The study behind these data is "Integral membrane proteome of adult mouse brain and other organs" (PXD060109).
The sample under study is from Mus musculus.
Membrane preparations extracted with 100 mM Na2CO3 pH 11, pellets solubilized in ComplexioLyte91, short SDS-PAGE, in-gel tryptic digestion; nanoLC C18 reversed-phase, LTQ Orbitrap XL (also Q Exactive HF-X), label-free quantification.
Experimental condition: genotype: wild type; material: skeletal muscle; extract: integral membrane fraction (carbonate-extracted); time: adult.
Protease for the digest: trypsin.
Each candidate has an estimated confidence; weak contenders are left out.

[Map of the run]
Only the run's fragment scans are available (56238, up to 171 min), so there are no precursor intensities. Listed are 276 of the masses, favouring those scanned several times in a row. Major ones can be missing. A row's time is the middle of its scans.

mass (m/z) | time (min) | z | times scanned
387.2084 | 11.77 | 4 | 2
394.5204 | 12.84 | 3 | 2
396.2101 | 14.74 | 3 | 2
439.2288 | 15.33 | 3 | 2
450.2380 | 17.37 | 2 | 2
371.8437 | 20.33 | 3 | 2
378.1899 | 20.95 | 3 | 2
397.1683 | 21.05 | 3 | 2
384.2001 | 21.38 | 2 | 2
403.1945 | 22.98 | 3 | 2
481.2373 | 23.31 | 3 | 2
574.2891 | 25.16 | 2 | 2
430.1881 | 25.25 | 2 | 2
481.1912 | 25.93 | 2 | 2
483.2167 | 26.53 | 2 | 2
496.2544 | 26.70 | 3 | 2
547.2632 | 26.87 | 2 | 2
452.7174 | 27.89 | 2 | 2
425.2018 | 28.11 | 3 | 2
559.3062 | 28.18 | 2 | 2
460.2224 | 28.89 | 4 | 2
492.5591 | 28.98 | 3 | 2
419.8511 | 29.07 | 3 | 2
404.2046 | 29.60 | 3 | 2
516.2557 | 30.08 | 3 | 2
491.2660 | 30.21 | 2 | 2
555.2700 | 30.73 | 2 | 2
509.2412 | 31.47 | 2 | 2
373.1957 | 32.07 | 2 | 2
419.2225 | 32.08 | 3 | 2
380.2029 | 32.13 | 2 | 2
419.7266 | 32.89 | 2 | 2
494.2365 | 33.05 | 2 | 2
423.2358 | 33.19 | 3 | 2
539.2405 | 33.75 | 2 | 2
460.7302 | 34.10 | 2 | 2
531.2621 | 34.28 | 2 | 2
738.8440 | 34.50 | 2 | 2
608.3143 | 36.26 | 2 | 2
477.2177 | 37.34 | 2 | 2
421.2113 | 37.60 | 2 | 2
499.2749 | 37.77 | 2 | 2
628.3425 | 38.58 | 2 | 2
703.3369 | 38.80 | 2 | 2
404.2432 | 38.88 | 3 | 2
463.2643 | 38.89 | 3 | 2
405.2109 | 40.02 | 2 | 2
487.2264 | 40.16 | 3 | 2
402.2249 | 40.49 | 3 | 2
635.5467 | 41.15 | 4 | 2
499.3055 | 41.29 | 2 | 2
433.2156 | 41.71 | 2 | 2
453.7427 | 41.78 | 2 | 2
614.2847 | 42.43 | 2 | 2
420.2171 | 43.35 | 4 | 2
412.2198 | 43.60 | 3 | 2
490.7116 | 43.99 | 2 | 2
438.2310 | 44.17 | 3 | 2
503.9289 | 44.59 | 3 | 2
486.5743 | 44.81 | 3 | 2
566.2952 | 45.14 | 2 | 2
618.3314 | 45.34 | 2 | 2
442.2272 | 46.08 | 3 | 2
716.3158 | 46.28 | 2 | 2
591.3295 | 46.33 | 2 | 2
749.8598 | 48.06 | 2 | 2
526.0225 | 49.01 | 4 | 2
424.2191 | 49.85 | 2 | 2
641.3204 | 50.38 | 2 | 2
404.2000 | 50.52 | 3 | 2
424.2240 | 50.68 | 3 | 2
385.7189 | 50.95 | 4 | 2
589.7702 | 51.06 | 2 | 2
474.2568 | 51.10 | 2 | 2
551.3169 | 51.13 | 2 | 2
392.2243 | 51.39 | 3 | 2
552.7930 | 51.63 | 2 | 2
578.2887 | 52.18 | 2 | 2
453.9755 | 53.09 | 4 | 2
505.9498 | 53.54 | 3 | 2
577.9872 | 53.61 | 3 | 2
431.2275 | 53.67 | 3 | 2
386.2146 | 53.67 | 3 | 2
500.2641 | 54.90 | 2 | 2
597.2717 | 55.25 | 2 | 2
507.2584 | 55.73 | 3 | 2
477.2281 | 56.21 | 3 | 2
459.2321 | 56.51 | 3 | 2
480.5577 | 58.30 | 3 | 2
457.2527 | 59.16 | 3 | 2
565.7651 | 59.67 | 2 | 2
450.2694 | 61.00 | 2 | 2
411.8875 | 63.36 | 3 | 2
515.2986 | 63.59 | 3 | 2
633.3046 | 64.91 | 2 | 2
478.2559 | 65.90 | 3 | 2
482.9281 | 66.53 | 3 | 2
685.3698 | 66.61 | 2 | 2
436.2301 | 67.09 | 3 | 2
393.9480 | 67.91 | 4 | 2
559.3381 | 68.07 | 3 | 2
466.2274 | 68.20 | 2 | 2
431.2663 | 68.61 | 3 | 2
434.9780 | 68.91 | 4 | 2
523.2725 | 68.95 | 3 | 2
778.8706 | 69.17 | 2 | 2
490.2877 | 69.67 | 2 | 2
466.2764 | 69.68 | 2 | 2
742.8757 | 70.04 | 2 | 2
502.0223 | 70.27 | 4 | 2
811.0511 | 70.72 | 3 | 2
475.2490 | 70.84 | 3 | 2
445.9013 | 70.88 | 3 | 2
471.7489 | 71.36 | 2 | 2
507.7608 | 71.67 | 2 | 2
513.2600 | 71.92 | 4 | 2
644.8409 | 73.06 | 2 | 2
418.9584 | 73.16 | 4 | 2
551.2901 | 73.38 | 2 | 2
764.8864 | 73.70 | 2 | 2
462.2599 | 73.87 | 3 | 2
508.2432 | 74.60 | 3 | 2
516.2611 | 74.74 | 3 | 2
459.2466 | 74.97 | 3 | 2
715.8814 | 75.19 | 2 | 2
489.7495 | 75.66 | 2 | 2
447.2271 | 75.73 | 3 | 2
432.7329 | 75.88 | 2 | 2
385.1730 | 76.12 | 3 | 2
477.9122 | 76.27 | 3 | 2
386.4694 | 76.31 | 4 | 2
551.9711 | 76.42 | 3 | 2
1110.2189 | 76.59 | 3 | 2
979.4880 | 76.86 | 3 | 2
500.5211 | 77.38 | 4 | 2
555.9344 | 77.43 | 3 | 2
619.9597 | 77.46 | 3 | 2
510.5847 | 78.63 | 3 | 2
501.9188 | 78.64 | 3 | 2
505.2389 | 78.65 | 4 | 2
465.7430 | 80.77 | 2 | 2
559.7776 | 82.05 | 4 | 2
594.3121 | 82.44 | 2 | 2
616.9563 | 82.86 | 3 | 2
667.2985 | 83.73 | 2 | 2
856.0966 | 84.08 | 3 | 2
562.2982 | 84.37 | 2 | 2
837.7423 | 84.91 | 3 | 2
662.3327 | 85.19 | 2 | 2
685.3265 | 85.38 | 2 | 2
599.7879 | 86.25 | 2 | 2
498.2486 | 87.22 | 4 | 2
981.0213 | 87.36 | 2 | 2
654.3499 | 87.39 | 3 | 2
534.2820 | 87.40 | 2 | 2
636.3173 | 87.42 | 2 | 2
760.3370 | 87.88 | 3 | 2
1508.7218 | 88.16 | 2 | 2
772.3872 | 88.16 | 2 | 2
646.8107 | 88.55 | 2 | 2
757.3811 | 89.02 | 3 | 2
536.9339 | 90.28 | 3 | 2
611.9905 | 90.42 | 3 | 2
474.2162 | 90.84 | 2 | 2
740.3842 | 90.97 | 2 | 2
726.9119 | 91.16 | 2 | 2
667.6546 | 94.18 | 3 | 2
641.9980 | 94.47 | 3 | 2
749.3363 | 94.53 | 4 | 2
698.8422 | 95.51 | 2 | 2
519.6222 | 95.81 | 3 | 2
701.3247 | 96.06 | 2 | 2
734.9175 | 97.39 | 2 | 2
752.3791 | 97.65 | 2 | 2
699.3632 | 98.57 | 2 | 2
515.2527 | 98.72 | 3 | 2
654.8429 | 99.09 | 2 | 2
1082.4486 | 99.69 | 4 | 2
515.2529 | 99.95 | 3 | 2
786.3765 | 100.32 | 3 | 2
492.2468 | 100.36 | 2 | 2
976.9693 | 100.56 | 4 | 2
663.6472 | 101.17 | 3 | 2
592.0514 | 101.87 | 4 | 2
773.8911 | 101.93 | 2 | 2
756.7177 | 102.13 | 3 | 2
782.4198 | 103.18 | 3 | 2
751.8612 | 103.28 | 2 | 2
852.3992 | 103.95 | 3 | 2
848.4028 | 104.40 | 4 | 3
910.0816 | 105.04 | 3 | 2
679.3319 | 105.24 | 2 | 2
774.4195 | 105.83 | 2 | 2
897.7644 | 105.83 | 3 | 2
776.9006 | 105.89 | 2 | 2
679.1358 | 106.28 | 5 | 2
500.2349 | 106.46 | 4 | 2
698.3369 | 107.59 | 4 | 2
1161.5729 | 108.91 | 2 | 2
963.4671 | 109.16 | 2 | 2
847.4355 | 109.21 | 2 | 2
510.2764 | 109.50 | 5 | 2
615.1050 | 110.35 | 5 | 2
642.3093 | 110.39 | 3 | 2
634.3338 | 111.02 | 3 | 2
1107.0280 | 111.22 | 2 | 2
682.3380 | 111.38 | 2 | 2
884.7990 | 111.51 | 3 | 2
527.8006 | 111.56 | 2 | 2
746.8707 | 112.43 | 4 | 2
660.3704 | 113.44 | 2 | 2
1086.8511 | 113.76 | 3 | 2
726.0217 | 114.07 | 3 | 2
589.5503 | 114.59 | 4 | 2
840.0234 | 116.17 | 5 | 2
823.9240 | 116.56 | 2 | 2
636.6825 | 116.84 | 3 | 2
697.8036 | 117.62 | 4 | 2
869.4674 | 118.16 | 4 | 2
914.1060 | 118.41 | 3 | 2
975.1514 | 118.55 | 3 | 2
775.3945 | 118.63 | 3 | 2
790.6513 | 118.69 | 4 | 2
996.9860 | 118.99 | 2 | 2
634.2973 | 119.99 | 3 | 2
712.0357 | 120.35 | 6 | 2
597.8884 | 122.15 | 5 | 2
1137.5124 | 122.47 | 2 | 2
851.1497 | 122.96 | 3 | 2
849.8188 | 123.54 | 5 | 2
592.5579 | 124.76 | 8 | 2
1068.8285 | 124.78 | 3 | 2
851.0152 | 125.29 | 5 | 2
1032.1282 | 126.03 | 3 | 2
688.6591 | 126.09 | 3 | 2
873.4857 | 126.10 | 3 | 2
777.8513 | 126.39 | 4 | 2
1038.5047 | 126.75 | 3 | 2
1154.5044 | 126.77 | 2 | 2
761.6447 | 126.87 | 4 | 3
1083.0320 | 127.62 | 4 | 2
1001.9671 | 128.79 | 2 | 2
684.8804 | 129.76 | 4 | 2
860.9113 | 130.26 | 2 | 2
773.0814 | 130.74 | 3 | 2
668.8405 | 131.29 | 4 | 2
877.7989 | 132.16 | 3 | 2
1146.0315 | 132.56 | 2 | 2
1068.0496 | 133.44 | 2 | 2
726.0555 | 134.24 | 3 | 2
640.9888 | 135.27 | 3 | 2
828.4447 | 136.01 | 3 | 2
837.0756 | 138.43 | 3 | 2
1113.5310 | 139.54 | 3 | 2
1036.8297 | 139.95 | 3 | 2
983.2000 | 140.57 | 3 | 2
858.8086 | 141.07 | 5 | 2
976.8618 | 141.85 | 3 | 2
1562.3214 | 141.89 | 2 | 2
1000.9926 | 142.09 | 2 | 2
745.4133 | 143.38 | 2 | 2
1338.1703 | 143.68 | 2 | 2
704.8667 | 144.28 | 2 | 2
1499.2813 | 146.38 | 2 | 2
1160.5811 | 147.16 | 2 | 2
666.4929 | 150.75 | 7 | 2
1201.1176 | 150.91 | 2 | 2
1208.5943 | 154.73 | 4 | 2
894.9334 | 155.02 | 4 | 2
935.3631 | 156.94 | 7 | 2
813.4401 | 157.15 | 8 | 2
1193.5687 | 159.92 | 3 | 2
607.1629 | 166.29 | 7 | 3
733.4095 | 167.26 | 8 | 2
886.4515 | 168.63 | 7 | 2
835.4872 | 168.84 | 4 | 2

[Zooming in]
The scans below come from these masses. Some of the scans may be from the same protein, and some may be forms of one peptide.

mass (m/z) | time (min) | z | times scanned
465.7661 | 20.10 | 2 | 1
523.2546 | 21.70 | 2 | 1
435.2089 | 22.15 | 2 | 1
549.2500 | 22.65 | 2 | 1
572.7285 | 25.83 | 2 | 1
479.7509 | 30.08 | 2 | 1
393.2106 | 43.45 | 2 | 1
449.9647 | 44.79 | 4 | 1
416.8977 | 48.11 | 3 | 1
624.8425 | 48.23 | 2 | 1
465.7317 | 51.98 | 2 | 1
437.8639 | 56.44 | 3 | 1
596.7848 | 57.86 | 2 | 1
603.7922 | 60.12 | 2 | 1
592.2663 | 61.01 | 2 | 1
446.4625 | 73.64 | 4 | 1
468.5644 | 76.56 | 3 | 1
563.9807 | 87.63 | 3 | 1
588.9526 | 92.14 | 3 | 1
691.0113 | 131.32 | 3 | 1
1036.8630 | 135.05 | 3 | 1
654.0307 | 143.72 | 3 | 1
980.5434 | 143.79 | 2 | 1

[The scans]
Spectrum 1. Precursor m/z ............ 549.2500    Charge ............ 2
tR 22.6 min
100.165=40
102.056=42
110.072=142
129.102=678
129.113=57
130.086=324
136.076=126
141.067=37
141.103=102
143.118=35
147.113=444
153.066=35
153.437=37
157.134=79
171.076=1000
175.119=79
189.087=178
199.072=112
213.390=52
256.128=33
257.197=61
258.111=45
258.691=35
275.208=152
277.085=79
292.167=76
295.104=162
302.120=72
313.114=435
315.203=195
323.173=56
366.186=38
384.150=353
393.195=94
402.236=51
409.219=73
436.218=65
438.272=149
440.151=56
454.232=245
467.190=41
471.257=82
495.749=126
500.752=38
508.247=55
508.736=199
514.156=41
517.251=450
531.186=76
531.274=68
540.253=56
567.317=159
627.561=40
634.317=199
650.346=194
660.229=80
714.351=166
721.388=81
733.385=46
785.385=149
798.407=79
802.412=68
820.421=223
Assignments: 102.056 -> imm E | 129.102 -> y1-H2O | 130.086 -> y1-NH3 | 136.076 -> imm Y | 147.113 -> y1 | 171.076 -> a2 | 199.072 -> b2 | 257.197 -> y2-H2O | 275.208 -> y2 | 277.085 -> internal-M[Oxidation]E | 292.167 -> internal-YK | 295.104 -> b3-H2O | 313.114 -> b3 | 384.150 -> b4 | 393.195 -> y6 2+ | 438.272 -> y3 | 440.151 -> internal-M[Oxidation]EY | 467.190 -> b8-H2O 2+ | 514.156 -> b5-NH3 | 517.251 -> precursor-CH4SO 2+ | 531.186 -> b5 | 567.317 -> y4 | 650.346 -> y5-CH4SO | 660.229 -> b6 | 714.351 -> y5 | 721.388 -> y6-CH4SO | 785.385 -> y6
Top candidate: [Gln->pyro-Glu]-QSNAM[Oxidation]EYKK
Confidence: confident
Source protein: Calnexin (Canx, P35564)

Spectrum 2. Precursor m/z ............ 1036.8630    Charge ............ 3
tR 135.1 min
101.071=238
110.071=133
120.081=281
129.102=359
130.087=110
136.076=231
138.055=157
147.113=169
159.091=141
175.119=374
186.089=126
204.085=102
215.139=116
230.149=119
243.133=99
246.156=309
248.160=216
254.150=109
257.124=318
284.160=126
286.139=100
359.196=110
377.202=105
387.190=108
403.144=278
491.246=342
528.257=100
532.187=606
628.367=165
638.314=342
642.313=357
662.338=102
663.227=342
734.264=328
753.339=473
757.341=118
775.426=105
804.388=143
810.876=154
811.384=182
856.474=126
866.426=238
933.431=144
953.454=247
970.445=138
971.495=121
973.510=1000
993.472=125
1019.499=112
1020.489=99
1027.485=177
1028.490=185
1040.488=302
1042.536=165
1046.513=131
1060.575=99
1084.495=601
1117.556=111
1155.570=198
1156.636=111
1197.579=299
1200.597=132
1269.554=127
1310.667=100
Assignments: 110.071 -> imm H | 175.119 -> y1 | 257.124 -> internal-NAA | 286.139 -> b3 | 387.190 -> b4 | 628.367 -> b6 | 642.313 -> y5 | 757.341 -> y6 | 856.474 -> b8 | 970.445 -> y9 | 971.495 -> b9 | 1027.485 -> y10 | 1028.490 -> y10 isotope | 1042.536 -> b10 | 1084.495 -> y11 | 1197.579 -> y12 | 1310.667 -> y13
Top candidate: GDITKLEVDAIVNAANSSLLGGGGVDGC[Carbamidomethyl]IHR
Confidence: probable
Source protein: ADP-ribose glycohydrolase MACROD1 (Macrod1, Q922B1)

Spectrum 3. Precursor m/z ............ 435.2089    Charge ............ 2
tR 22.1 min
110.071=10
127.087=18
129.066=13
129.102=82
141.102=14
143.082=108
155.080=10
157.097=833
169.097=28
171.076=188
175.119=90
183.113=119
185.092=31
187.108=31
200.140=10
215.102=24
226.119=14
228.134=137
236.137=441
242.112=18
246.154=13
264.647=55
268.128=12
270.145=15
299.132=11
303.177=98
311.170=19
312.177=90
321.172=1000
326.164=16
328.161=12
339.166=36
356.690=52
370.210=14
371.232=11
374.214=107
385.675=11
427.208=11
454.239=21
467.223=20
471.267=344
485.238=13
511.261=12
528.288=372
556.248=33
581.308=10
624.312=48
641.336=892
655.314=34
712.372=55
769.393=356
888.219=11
Assignments: 110.071 -> imm H | 175.119 -> y1 | 187.108 -> a2 | 215.102 -> b2 | 312.177 -> y2 | 328.161 -> y5 2+ | 385.675 -> y6 2+ | 427.208 -> y3 | 556.248 -> y4 | 655.314 -> y5
Top candidate: VDVEDHR
Confidence: probable
Source protein: C-type lectin domain family 10 member A (Clec10a, P49300)

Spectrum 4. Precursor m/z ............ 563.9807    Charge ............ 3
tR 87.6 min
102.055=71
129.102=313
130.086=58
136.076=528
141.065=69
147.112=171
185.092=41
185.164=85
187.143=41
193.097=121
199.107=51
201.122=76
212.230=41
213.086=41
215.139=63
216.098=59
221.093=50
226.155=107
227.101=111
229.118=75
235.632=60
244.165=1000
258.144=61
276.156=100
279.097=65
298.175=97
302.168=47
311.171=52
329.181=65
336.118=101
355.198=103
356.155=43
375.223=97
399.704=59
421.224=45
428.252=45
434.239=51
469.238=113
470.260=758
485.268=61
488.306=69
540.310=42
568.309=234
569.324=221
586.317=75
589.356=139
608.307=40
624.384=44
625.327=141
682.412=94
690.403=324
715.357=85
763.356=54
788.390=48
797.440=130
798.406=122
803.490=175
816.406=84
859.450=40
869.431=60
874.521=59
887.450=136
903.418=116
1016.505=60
Assignments: -
Top candidate: not identified

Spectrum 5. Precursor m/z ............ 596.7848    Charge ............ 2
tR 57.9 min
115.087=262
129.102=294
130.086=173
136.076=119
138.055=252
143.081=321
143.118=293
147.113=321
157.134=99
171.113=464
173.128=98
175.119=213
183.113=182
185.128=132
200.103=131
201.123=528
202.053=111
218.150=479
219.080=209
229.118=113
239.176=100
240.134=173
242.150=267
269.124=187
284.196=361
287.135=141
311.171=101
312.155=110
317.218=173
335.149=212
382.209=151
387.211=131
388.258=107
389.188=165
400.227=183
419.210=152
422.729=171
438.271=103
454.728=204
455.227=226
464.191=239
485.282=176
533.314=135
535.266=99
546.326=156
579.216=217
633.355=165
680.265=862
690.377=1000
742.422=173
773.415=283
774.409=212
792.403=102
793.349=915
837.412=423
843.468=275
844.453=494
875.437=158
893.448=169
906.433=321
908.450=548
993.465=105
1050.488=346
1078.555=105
Assignments: 115.087 -> a2 | 143.081 -> b2 | 175.119 -> y1 | 200.103 -> b3 | 269.124 -> b4-H2O | 287.135 -> b4 | 335.149 -> y2 | 382.209 -> b5-H2O | 464.191 -> y3 | 579.216 -> y4 | 680.265 -> y5 | 793.349 -> y6 | 906.433 -> y7 | 993.465 -> y8 | 1050.488 -> y9
Top candidate: AAGSLLTDEC[Carbamidomethyl]R
Confidence: confident
Source protein: ADP-ribose glycohydrolase MACROD1 (Macrod1, Q922B1)

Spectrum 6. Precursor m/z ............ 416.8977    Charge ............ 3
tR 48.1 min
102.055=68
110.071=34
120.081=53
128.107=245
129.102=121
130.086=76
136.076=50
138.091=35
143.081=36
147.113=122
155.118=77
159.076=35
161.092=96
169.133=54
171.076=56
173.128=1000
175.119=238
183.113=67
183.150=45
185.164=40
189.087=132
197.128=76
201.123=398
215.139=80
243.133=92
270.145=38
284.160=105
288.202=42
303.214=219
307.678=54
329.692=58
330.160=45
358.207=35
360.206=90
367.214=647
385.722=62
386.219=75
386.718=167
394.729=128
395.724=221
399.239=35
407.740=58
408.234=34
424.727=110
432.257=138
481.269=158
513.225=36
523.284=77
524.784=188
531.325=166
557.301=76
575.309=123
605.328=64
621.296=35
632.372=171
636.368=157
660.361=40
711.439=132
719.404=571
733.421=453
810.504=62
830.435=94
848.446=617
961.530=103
Assignments: 102.055 -> imm E | 161.092 -> internal-TS-CO | 171.076 -> internal-TS-H2O | 173.128 -> a2 | 175.119 -> y1 | 183.113 -> b2-H2O | 189.087 -> internal-TS | 201.123 -> b2 | 215.139 -> internal-LE-CO | 243.133 -> internal-LE | 270.145 -> b3-H2O | 303.214 -> y2 | 360.206 -> y6 2+ | 424.727 -> y7 2+ | 432.257 -> y3 | 481.269 -> y8 2+ | 524.784 -> y9 2+ | 531.325 -> y4 | 575.309 -> y10 2+ | 632.372 -> y5 | 719.404 -> y6 | 830.435 -> y7-H2O | 848.446 -> y7 | 961.530 -> y8
Top candidate: VTSLESTVEKR
Confidence: confident
Source protein: C-type lectin domain family 10 member A (Clec10a, P49300)

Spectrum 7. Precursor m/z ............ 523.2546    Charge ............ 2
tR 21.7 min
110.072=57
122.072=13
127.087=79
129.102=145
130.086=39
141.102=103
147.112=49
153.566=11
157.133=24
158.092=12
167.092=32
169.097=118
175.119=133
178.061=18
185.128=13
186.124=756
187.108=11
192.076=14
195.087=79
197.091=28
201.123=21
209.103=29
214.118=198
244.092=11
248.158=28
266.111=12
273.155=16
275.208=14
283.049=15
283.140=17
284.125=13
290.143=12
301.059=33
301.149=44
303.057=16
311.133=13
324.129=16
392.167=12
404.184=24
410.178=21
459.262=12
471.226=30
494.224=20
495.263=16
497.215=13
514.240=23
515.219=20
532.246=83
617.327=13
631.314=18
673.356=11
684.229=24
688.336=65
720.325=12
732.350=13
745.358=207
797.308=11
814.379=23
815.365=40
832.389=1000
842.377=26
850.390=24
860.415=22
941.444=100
Assignments: 158.092 -> y1-NH3 | 169.097 -> internal-VS-H2O | 175.119 -> y1 | 186.124 -> a2 | 187.108 -> internal-VS | 197.091 -> b2-NH3 | 214.118 -> b2 | 273.155 -> a3 | 283.140 -> b3-H2O | 284.125 -> b3-NH3 | 290.143 -> y2 | 301.149 -> b3 | 404.184 -> y3 | 515.219 -> y4-NH3 | 532.246 -> y4 | 631.314 -> y5 | 688.336 -> y6 | 745.358 -> y7 | 814.379 -> y8-H2O | 815.365 -> y8-NH3 | 832.389 -> y8
Top candidate: NVSGGVQNDR
Confidence: confident
Source protein: Mitochondrial Rho GTPase 2 (Rhot2, Q8JZN7)

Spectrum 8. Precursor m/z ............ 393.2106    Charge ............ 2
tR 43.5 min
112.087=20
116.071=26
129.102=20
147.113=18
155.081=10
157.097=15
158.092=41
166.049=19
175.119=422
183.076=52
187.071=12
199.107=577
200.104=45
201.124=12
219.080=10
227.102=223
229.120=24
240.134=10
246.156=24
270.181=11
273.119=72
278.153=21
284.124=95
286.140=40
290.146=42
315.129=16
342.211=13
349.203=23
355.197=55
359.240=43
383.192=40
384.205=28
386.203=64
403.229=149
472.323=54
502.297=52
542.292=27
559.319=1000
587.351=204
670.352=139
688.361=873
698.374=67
Assignments: 112.087 -> imm R-NH3 | 158.092 -> y1-NH3 | 175.119 -> y1 | 273.119 -> y2-NH3 | 286.140 -> b3 | 290.146 -> y2 | 355.197 -> a4 | 383.192 -> b4 | 384.205 -> precursor-H2O 2+ | 386.203 -> y3-NH3 | 403.229 -> y3
Top candidate: IGDPLDR
Confidence: possible
Source protein: Mitochondrial 10-formyltetrahydrofolate dehydrogenase (Aldh1l2, Q8K009), if the peptide is right

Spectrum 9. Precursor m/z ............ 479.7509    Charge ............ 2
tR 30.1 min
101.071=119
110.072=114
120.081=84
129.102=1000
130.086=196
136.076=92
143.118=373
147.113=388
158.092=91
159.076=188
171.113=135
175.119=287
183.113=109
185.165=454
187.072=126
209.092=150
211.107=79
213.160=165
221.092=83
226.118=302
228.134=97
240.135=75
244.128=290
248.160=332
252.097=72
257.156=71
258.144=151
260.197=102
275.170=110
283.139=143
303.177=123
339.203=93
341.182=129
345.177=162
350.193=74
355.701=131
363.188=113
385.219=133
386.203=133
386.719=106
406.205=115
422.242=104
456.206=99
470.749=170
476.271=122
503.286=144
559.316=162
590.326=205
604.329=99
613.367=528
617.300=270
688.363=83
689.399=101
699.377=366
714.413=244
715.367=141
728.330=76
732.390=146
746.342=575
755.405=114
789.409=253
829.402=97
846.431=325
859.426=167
Assignments: 158.092 -> y1-NH3 | 175.119 -> y1 | 185.165 -> a2 | 213.160 -> b2 | 303.177 -> y3 | 470.749 -> precursor-H2O 2+ | 617.300 -> y6 | 728.330 -> y7-H2O | 746.342 -> y7 | 859.426 -> y8
Top candidate: VLENAEGAR
Confidence: probable

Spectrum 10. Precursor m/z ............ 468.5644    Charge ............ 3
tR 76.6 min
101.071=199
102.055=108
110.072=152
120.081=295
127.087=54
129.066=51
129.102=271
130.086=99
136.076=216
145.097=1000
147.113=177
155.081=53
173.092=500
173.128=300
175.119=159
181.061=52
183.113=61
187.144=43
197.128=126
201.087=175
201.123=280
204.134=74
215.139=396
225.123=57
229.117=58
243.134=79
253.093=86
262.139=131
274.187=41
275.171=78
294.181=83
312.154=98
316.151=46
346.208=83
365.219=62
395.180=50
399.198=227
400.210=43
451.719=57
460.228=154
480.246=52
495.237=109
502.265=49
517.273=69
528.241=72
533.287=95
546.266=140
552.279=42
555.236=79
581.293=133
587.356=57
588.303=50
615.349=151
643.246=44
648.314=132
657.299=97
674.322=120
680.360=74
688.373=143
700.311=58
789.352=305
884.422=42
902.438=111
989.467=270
Assignments: 101.071 -> imm Q | 102.055 -> imm E | 110.072 -> imm H | 120.081 -> imm F | 129.102 -> y1-H2O | 130.086 -> y1-NH3 | 145.097 -> a2 | 147.113 -> y1 | 155.081 -> b2-H2O | 173.092 -> b2 | 173.128 -> internal-LS-CO | 183.113 -> internal-LS-H2O | 201.087 -> internal-AE | 201.123 -> internal-LS | 215.139 -> internal-EL-CO | 225.123 -> internal-EL-H2O | 229.117 -> internal-LD | 243.134 -> internal-EL | 253.093 -> internal-HD | 262.139 -> y2 | 316.151 -> internal-SLD | 395.180 -> y6 2+ | 399.198 -> y3 | 451.719 -> y7 2+ | 495.237 -> y8 2+ | 546.266 -> y4 | 657.299 -> y5-NH3 | 674.322 -> y5 | 789.352 -> y6 | 884.422 -> y7-H2O | 902.438 -> y7 | 989.467 -> y8
Top candidate: TAELSLDQFHDK
Confidence: confident
Source protein: Calnexin (Canx, P35564)

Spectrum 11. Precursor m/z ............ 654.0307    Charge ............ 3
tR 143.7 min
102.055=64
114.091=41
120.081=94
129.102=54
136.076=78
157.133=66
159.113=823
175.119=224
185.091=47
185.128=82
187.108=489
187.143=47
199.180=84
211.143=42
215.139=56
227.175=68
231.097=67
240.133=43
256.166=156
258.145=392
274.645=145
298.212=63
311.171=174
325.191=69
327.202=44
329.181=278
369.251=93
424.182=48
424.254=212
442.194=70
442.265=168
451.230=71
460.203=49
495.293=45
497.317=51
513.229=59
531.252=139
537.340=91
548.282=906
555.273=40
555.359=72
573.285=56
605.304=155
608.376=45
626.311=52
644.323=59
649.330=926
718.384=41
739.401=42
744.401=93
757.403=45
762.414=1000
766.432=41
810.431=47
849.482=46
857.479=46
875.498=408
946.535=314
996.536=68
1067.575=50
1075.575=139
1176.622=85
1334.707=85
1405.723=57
Assignments: 102.055 -> imm E | 120.081 -> imm F | 157.133 -> internal-AL-CO | 159.113 -> a2 | 175.119 -> y1 | 185.128 -> internal-AL | 187.108 -> b2 | 187.143 -> internal-LT-CO | 199.180 -> internal-LL-CO | 215.139 -> internal-LT | 227.175 -> internal-LL | 231.097 -> internal-TE | 240.133 -> b3-H2O | 256.166 -> internal-AAL | 258.145 -> b3 | 274.645 -> y4 2+ | 298.212 -> internal-ALL | 311.171 -> b4-H2O | 329.181 -> b4 | 369.251 -> internal-AALL | 424.254 -> b5-H2O | 442.265 -> b5 | 451.230 -> y3 | 531.252 -> y4-NH3 | 537.340 -> b6-H2O | 548.282 -> y4 | 608.376 -> b7-H2O | 649.330 -> y5 | 744.401 -> y6-H2O | 762.414 -> y6 | 857.479 -> y7-H2O | 875.498 -> y7 | 946.535 -> y8 | 996.536 -> b11-H2O | 1067.575 -> b12-H2O | 1075.575 -> y9 | 1176.622 -> y10 | 1405.723 -> y13
Top candidate: SVAALLAGTTEAILTPFER
Confidence: confident
Source protein: Mitochondrial nicotinamide adenine dinucleotide transporter SLC25A51 (Slc25a51, Q5HZI9)

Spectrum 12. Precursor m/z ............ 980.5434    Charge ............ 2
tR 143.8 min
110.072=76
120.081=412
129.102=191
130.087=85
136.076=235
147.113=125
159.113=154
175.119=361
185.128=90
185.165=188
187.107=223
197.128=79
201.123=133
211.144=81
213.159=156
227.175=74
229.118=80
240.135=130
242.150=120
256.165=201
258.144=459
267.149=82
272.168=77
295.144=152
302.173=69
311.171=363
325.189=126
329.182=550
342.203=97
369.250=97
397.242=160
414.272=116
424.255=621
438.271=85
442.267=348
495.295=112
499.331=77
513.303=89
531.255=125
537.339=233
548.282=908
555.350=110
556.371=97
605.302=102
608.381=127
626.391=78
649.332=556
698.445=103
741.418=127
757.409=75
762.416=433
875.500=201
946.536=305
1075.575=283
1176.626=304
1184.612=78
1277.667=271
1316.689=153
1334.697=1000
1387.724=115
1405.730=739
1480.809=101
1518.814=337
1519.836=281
Same neutral mass as scan 11, at another charge and at about the same time. Shared peaks include scan 11's y4, y5, y6, y7, y8, y9, y10 and y13.
Assignments: 120.081 -> imm F | 159.113 -> a2 | 175.119 -> y1 | 185.128 -> internal-AL | 187.107 -> b2 | 227.175 -> internal-LL | 240.135 -> b3-H2O | 242.150 -> internal-VAA | 256.165 -> internal-AAL | 258.144 -> b3 | 311.171 -> b4-H2O | 329.182 -> b4 | 369.250 -> internal-AALL | 414.272 -> a5 | 424.255 -> b5-H2O | 442.267 -> b5 | 531.255 -> y4-NH3 | 537.339 -> b6-H2O | 548.282 -> y4 | 555.350 -> b6 | 608.381 -> b7-H2O | 626.391 -> b7 | 649.332 -> y5 | 762.416 -> y6 | 875.500 -> y7 | 946.536 -> y8 | 1075.575 -> y9 | 1176.626 -> y10 | 1277.667 -> y11 | 1316.689 -> y12-H2O | 1334.697 -> y12 | 1387.724 -> y13-H2O | 1405.730 -> y13 | 1518.814 -> y14
Top candidate: SVAALLAGTTEAILTPFER
Confidence: confident
Source protein: Mitochondrial nicotinamide adenine dinucleotide transporter SLC25A51 (Slc25a51, Q5HZI9)

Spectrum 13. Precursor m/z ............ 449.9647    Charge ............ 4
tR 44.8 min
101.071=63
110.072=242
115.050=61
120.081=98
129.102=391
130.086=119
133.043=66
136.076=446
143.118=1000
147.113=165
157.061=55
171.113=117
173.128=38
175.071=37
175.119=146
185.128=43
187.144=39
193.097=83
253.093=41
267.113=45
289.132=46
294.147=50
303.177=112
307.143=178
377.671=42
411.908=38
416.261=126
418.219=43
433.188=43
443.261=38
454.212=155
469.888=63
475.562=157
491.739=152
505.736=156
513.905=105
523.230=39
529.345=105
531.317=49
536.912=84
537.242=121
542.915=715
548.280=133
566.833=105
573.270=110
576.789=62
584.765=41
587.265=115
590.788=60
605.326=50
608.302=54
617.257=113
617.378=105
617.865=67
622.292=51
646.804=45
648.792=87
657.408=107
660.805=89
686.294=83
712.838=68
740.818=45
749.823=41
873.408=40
Assignments: 101.071 -> imm Q | 110.072 -> imm H | 120.081 -> imm F | 129.102 -> y1-H2O | 130.086 -> y1-NH3 | 133.043 -> imm C(cam) | 136.076 -> imm Y | 143.118 -> a2 | 147.113 -> y1 | 171.113 -> b2 | 289.132 -> y2-H2O | 307.143 -> y2 | 377.671 -> y5 2+ | 433.188 -> y6-H2O 2+ | 454.212 -> y3 | 475.562 -> y10 3+ | 513.905 -> y11 3+ | 542.915 -> y12 3+ | 584.765 -> y8 2+ | 590.788 -> b10 2+ | 648.792 -> y9 2+ | 712.838 -> y10 2+
Top candidate: GLSDKQREEHYFC[Carbamidomethyl]K
Confidence: confident
Source protein: ADP-ribose glycohydrolase MACROD1 (Macrod1, Q922B1)

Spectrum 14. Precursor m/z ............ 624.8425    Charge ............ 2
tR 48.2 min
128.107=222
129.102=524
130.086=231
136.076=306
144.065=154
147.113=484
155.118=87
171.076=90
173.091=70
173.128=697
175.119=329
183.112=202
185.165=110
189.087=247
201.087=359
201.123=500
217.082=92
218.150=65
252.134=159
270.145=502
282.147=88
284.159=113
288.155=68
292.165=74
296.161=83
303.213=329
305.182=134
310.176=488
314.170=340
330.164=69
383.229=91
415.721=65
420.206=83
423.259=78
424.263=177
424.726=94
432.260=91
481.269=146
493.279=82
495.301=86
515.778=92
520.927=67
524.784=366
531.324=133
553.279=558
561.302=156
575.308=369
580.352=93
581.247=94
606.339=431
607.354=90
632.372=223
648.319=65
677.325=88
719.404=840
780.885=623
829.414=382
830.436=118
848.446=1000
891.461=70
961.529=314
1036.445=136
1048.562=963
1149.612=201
Same neutral mass as scan 6, in a different charge state and at about the same time. The peaks in common include that scan's y5, y6, y7, y7 2+, y8, y8 2+, y9 2+ and y10 2+.
Assignments: 171.076 -> internal-TS-H2O | 173.128 -> a2 | 175.119 -> y1 | 183.112 -> b2-H2O | 189.087 -> internal-TS | 201.123 -> b2 | 217.082 -> internal-ES | 270.145 -> b3-H2O | 288.155 -> b3 | 303.213 -> y2 | 330.164 -> internal-SLE | 383.229 -> b4-H2O | 415.721 -> y7-H2O 2+ | 424.726 -> y7 2+ | 432.260 -> y3 | 481.269 -> y8 2+ | 515.778 -> y9-H2O 2+ | 524.784 -> y9 2+ | 531.324 -> y4 | 575.308 -> y10 2+ | 632.372 -> y5 | 719.404 -> y6 | 830.436 -> y7-H2O | 848.446 -> y7 | 961.529 -> y8 | 1048.562 -> y9 | 1149.612 -> y10
Top candidate: VTSLESTVEKR
Confidence: confident
Source protein: C-type lectin domain family 10 member A (Clec10a, P49300)

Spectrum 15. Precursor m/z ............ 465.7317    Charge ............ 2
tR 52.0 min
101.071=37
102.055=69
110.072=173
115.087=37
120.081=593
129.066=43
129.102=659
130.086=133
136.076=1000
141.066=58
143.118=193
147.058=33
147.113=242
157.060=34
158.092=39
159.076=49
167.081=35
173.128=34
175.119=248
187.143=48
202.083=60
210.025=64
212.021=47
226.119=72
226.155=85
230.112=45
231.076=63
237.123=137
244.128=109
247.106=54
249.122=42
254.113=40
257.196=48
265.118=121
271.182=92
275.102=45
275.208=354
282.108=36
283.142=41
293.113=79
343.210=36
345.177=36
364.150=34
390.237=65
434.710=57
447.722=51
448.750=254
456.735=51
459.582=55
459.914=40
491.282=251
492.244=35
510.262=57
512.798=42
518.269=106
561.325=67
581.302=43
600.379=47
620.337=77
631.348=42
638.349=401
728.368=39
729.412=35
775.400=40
Assignments: 102.055 -> a1 | 120.081 -> imm F | 129.102 -> y1-H2O | 130.086 -> y1-NH3 | 136.076 -> imm Y | 147.113 -> y1 | 244.128 -> internal-DK | 249.122 -> internal-FT | 257.196 -> y2-H2O | 265.118 -> a2 | 275.102 -> b2-H2O | 275.208 -> y2 | 293.113 -> b2 | 345.177 -> internal-TDK | 364.150 -> internal-FTD | 390.237 -> y3 | 491.282 -> y4 | 492.244 -> internal-FTDK | 620.337 -> y5-H2O | 638.349 -> y5
Top candidate: [Formyl]-TYFTDKK
Confidence: probable
Source protein: Calnexin (Canx, P35564)

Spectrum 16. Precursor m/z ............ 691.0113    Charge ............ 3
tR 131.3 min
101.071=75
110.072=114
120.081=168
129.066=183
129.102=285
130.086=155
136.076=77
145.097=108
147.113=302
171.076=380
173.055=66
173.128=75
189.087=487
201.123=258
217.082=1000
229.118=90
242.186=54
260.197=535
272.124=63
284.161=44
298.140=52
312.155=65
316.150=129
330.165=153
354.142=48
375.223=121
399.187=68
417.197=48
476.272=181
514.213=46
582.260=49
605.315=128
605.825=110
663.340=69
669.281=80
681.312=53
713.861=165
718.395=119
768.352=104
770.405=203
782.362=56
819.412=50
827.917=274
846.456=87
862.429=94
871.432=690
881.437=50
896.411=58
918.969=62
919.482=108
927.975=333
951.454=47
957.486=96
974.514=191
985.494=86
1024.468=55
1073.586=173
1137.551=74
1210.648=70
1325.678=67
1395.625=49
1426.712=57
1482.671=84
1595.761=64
Assignments: 101.071 -> imm Q | 110.072 -> imm H | 129.102 -> y1-H2O | 130.086 -> y1-NH3 | 147.113 -> y1 | 173.128 -> internal-LS-CO | 189.087 -> a2 | 201.123 -> internal-LS | 217.082 -> b2 | 229.118 -> internal-DL | 242.186 -> y2-H2O | 260.197 -> y2 | 298.140 -> internal-DLS-H2O | 312.155 -> b3-H2O | 316.150 -> internal-DLS | 330.165 -> b3 | 354.142 -> internal-TDH | 375.223 -> y3 | 399.187 -> b4-H2O | 417.197 -> b4 | 476.272 -> y4 | 514.213 -> b5-H2O | 605.315 -> y5 | 605.825 -> y10 2+ | 663.340 -> y11 2+ | 713.861 -> y12 2+ | 718.395 -> y6 | 770.405 -> y13 2+ | 819.412 -> y14-NH3 2+ | 827.917 -> y14 2+ | 846.456 -> y7 | 862.429 -> y15-H2O 2+ | 871.432 -> y15 2+ | 918.969 -> y16-H2O 2+ | 927.975 -> y16 2+ | 957.486 -> y8-NH3 | 974.514 -> y8 | 985.494 -> y17 2+ | 1073.586 -> y9 | 1210.648 -> y10 | 1325.678 -> y11 | 1426.712 -> y12 | 1595.761 -> b14
Top candidate: TDLSDLTDHVQQLETDLK
Confidence: confident
Source protein: a variant or close relative of C-type lectin domain family 10 member A (Clec10a, P49300)

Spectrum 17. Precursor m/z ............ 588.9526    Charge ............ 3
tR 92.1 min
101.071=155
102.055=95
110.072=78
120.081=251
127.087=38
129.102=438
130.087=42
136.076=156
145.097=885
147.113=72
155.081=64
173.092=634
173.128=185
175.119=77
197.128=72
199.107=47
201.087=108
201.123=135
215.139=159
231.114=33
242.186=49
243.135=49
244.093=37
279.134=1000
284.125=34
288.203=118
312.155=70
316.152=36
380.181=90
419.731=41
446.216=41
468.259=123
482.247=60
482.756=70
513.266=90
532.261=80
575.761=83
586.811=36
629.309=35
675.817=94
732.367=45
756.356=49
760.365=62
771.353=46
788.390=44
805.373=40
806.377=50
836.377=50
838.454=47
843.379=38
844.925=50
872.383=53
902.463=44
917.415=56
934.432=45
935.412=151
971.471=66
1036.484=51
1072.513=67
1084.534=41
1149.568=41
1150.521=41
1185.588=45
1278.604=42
Compared with scan 10, the neutral mass is about 361.16 Da heavier. The peaks in common include that scan's b2. Moved by the same mass, divided by the ion's charge: scan 10's y3 to 760.365 (y6 here), y6 to 1150.521 (y9 here), y6 2+ to 575.761 (y9 2+ here), y8 2+ to 675.817 (y11 2+ here).
Assignments: 101.071 -> imm Q | 102.055 -> imm E | 110.072 -> imm H | 120.081 -> imm F | 136.076 -> imm Y | 145.097 -> a2 | 155.081 -> b2-H2O | 173.092 -> b2 | 173.128 -> internal-LS-CO | 199.107 -> internal-TP | 201.087 -> internal-AE | 201.123 -> internal-LS | 215.139 -> internal-EL-CO | 243.135 -> internal-EL | 244.093 -> internal-DQ | 279.134 -> y2 | 284.125 -> b3-H2O | 312.155 -> y5 2+ | 316.152 -> internal-SLD | 380.181 -> y3 | 575.761 -> y9 2+ | 675.817 -> y11 2+ | 732.367 -> y12 2+ | 760.365 -> y6 | 1150.521 -> y9
Top candidate: TAELSLDQFHDKTPY
Confidence: confident
Source protein: Calnexin (Canx, P35564)

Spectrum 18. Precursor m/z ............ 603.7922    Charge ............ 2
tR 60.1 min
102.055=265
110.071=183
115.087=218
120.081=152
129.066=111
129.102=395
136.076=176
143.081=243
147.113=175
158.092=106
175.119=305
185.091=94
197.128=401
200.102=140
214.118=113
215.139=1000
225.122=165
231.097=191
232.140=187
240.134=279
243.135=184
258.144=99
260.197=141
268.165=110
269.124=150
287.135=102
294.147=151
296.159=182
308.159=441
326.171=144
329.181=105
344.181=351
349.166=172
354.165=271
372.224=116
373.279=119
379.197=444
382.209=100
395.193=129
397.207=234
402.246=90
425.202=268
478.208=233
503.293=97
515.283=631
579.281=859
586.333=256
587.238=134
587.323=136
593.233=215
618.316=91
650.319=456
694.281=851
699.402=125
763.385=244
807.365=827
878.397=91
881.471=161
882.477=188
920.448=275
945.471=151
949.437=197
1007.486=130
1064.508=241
Compared with scan 5, this peptide measures about 14.01 Da heavier. Shared peaks include that scan's b2, b3, b4 and y1. Moved by the same mass: that scan's y2 to 349.166, y3 to 478.208, y4 to 593.233, y5 to 694.281, y6 to 807.365.
Assignments: 102.055 -> imm E | 115.087 -> a2 | 143.081 -> b2 | 158.092 -> y1-NH3 | 175.119 -> y1 | 200.102 -> b3 | 240.134 -> internal-GSL-H2O | 258.144 -> internal-GSL | 269.124 -> b4-H2O | 287.135 -> b4 | 329.181 -> internal-AGSL | 349.166 -> y2 | 382.209 -> b5-H2O | 478.208 -> y3 | 593.233 -> y4 | 694.281 -> y5 | 807.365 -> y6 | 920.448 -> y7 | 1007.486 -> y8 | 1064.508 -> y9
Top candidate: AAGSLLTDEC[Propionamide]R
Confidence: probable
Source protein: ADP-ribose glycohydrolase MACROD1 (Macrod1, Q922B1)

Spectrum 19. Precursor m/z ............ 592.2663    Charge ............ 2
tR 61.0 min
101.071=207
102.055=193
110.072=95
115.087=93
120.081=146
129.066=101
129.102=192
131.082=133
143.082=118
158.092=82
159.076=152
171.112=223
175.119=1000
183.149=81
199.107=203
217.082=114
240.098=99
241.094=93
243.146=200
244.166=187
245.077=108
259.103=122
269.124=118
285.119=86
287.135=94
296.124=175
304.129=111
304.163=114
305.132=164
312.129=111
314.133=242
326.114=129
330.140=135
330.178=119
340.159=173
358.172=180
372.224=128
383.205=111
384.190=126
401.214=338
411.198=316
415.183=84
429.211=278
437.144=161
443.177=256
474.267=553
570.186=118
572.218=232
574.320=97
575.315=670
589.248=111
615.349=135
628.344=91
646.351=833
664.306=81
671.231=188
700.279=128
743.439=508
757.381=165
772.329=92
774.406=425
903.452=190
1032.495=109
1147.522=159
Compared with scan 5, this peptide measures about 9.04 Da lighter. Recurring here: that scan's b2, b4 and y1. Shifted by that mass: scan 5's y2 to 326.114, y4 to 570.186, y5 to 671.231.
Assignments: 102.055 -> imm E | 115.087 -> a2 | 143.082 -> b2 | 158.092 -> y1-NH3 | 175.119 -> y1 | 269.124 -> b4-H2O | 287.135 -> b4 | 326.114 -> y2 | 437.144 -> y3-H2O | 570.186 -> y4 | 671.231 -> y5
Top candidate: AAGSLLTDEC[Trioxidation]R
Confidence: probable
Source protein: ADP-ribose glycohydrolase MACROD1 (Macrod1, Q922B1)

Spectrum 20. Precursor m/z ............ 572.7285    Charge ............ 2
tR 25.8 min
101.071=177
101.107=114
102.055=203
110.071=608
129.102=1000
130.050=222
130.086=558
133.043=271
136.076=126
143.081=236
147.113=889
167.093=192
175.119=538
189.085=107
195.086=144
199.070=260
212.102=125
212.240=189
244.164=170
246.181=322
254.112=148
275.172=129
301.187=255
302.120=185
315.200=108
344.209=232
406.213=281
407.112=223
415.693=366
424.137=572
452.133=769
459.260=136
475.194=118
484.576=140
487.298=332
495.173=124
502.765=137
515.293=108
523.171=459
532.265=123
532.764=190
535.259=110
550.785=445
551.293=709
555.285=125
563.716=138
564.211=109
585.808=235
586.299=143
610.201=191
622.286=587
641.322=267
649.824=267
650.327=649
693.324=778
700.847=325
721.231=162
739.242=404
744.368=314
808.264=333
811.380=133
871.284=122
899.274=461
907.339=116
Assignments: 101.107 -> imm K | 102.055 -> imm E | 110.071 -> imm H | 129.102 -> y1-H2O | 130.086 -> y1-NH3 | 133.043 -> a1 | 147.113 -> y1 | 246.181 -> y2 | 406.213 -> y3 | 415.693 -> y7 2+ | 424.137 -> a4 | 452.133 -> b4 | 495.173 -> a5 | 523.171 -> b5 | 535.259 -> y4 | 563.716 -> precursor-H2O 2+ | 564.211 -> precursor-NH3 2+ | 610.201 -> b6 | 622.286 -> y5 | 693.324 -> y6 | 721.231 -> b7-H2O | 739.242 -> b7 | 871.284 -> a8 | 899.274 -> b8
Top candidate: C[Carbamidomethyl]N[Ammonia-loss]GHASEC[Carbamidomethyl]VK
Confidence: likely
Source protein: Laminin subunit gamma-1 (Lamc1, P02468), if the peptide is right

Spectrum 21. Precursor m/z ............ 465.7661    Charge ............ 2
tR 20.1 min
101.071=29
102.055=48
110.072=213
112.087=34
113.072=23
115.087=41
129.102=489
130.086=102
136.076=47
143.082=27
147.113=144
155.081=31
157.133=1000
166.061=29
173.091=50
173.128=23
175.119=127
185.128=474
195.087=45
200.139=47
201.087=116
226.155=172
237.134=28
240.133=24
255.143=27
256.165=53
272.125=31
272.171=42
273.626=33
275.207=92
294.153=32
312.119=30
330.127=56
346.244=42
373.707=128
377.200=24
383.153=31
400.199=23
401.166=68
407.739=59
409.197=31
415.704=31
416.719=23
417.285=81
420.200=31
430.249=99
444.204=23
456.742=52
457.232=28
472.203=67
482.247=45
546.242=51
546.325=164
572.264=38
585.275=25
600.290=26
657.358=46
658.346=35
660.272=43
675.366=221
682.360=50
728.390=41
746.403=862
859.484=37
Assignments: 102.055 -> imm E | 115.087 -> internal-AA-CO | 129.102 -> y1-H2O | 130.086 -> y1-NH3 | 143.082 -> internal-AA | 147.113 -> y1 | 157.133 -> a2 | 173.091 -> internal-AE-CO | 185.128 -> b2 | 200.139 -> internal-AK | 201.087 -> internal-AE | 256.165 -> b3 | 272.125 -> internal-EAA | 275.207 -> y2 | 312.119 -> internal-AEE-H2O | 330.127 -> internal-AEE | 346.244 -> y3 | 373.707 -> y7 2+ | 401.166 -> internal-AEEA | 417.285 -> y4 | 430.249 -> y8 2+ | 546.325 -> y5 | 657.358 -> y6-H2O | 658.346 -> y6-NH3 | 675.366 -> y6 | 728.390 -> y7-H2O | 746.403 -> y7 | 859.484 -> y8
Top candidate: ALAEEAAKK
Confidence: confident
Source protein: Laminin subunit gamma-1 (Lamc1, P02468)

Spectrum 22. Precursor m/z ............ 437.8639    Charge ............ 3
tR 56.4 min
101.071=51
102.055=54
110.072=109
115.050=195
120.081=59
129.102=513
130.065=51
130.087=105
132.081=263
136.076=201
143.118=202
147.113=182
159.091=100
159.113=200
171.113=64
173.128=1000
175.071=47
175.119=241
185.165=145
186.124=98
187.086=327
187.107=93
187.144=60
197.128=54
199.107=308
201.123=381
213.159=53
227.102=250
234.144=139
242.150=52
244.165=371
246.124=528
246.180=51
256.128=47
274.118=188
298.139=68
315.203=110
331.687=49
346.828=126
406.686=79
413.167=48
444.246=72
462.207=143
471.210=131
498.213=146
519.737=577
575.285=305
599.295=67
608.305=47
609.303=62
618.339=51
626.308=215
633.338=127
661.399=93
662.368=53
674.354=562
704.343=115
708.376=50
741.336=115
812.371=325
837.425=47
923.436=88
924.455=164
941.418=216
Assignments: 102.055 -> imm E | 136.076 -> imm Y | 159.091 -> imm W | 175.119 -> y1 | 246.124 -> a2 | 274.118 -> b2 | 298.139 -> internal-PEA | 346.828 -> y8 3+ | 406.686 -> y6 2+ | 413.167 -> internal-PEAD | 462.207 -> y7-H2O 2+ | 471.210 -> y7 2+ | 498.213 -> y3 | 519.737 -> y8 2+ | 626.308 -> y4 | 741.336 -> y5 | 812.371 -> y6 | 941.418 -> y7
Top candidate: SWPEADKYC[Carbamidomethyl]R
Confidence: confident
Source protein: C-type lectin domain family 10 member A (Clec10a, P49300)
Another precursor seems to contribute: SLVMEAPK [z=2] - 147.113 -> y1 | 201.123 -> b2 | 244.165 -> y2 | 315.203 -> y3 | 444.246 -> y4 | 575.285 -> y5 | 674.354 -> y6

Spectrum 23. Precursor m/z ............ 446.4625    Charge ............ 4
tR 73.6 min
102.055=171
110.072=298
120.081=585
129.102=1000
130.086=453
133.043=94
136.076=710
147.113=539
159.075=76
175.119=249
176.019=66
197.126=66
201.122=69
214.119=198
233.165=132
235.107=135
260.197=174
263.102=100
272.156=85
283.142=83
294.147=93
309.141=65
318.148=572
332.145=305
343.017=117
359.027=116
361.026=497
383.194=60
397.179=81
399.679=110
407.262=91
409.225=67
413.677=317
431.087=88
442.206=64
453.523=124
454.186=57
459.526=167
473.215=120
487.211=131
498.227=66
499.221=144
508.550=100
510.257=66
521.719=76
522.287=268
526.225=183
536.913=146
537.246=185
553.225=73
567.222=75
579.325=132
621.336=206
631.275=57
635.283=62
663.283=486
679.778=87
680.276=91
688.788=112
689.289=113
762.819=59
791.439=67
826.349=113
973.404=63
Assignments: 102.055 -> imm E | 110.072 -> imm H | 120.081 -> imm F | 129.102 -> y1-H2O | 130.086 -> y1-NH3 | 133.043 -> imm C(cam) | 136.076 -> imm Y | 147.113 -> y1 | 235.107 -> internal-DF-CO | 260.197 -> y2 | 263.102 -> internal-DF | 332.145 -> b5 2+ | 397.179 -> b3 | 407.262 -> y3 | 413.677 -> b6 2+ | 442.206 -> precursor-NH3 4+ | 459.526 -> b10 3+ | 487.211 -> b7 2+ | 498.227 -> a4 | 508.550 -> b11 3+ | 522.287 -> y4 | 526.225 -> b4 | 567.222 -> b8 2+ | 631.275 -> b9 2+ | 663.283 -> b5 | 679.778 -> b10-H2O 2+ | 680.276 -> b10-NH3 2+ | 688.788 -> b10 2+ | 689.289 -> b10 2+ isotope | 826.349 -> b6
Top candidate: [Gln->pyro-Glu]-QREEHYFC[Carbamidomethyl]KDFIK
Confidence: confident
Source protein: ADP-ribose glycohydrolase MACROD1 (Macrod1, Q922B1)

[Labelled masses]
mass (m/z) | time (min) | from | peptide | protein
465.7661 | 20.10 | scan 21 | ALAEEAAKK | Lamc1
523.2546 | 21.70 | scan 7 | NVSGGVQNDR | Rhot2
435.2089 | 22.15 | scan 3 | VDVEDHR | Clec10a
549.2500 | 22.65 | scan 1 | [Gln->pyro-Glu]-QSNAM[Oxidation]EYKK | Canx
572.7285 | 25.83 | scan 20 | C[Carbamidomethyl]N[Ammonia-loss]GHASEC[Carbamidomethyl]VK (uncertain) | Lamc1, if the peptide is right
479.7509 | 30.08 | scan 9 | VLENAEGAR | -
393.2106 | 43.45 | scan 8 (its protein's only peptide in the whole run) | IGDPLDR (uncertain) | Aldh1l2, if the peptide is right (rests on one peptide)
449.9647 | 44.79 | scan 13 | GLSDKQREEHYFC[Carbamidomethyl]K | Macrod1
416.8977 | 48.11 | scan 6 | VTSLESTVEKR | Clec10a
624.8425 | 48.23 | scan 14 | VTSLESTVEKR | Clec10a
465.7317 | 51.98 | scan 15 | [Formyl]-TYFTDKK | Canx
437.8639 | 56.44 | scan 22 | SWPEADKYC[Carbamidomethyl]R | Clec10a
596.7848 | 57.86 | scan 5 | AAGSLLTDEC[Carbamidomethyl]R | Macrod1
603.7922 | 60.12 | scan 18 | AAGSLLTDEC[Propionamide]R | Macrod1
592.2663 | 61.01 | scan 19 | AAGSLLTDEC[Trioxidation]R | Macrod1
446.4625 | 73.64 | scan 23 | [Gln->pyro-Glu]-QREEHYFC[Carbamidomethyl]KDFIK | Macrod1
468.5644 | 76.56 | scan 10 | TAELSLDQFHDK | Canx
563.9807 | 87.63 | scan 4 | unknown | -
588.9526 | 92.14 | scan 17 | TAELSLDQFHDKTPY | Canx
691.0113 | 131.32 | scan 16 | TDLSDLTDHVQQLETDLK | a variant or close relative of Clec10a
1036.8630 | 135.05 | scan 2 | GDITKLEVDAIVNAANSSLLGGGGVDGC[Carbamidomethyl]IHR | Macrod1
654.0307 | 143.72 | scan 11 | SVAALLAGTTEAILTPFER | Slc25a51
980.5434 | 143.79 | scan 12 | SVAALLAGTTEAILTPFER | Slc25a51

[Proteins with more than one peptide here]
- Scans 1, 10, 15 and 17: 4 peptides of Calnexin (Canx, P35564). These scans cover residues 172-186, 229-235 and 509-517 of its 591 residues.
- Scans 2, 5, 13, 18, 19 and 23: 4 peptides of ADP-ribose glycohydrolase MACROD1 (Macrod1, Q922B1). These scans cover residues 102-119 and 157-198 of its 323 residues.
- Scans 3, 6, 14, 16 and 22: 4 peptides of C-type lectin domain family 10 member A (Clec10a, P49300) or of its close relatives.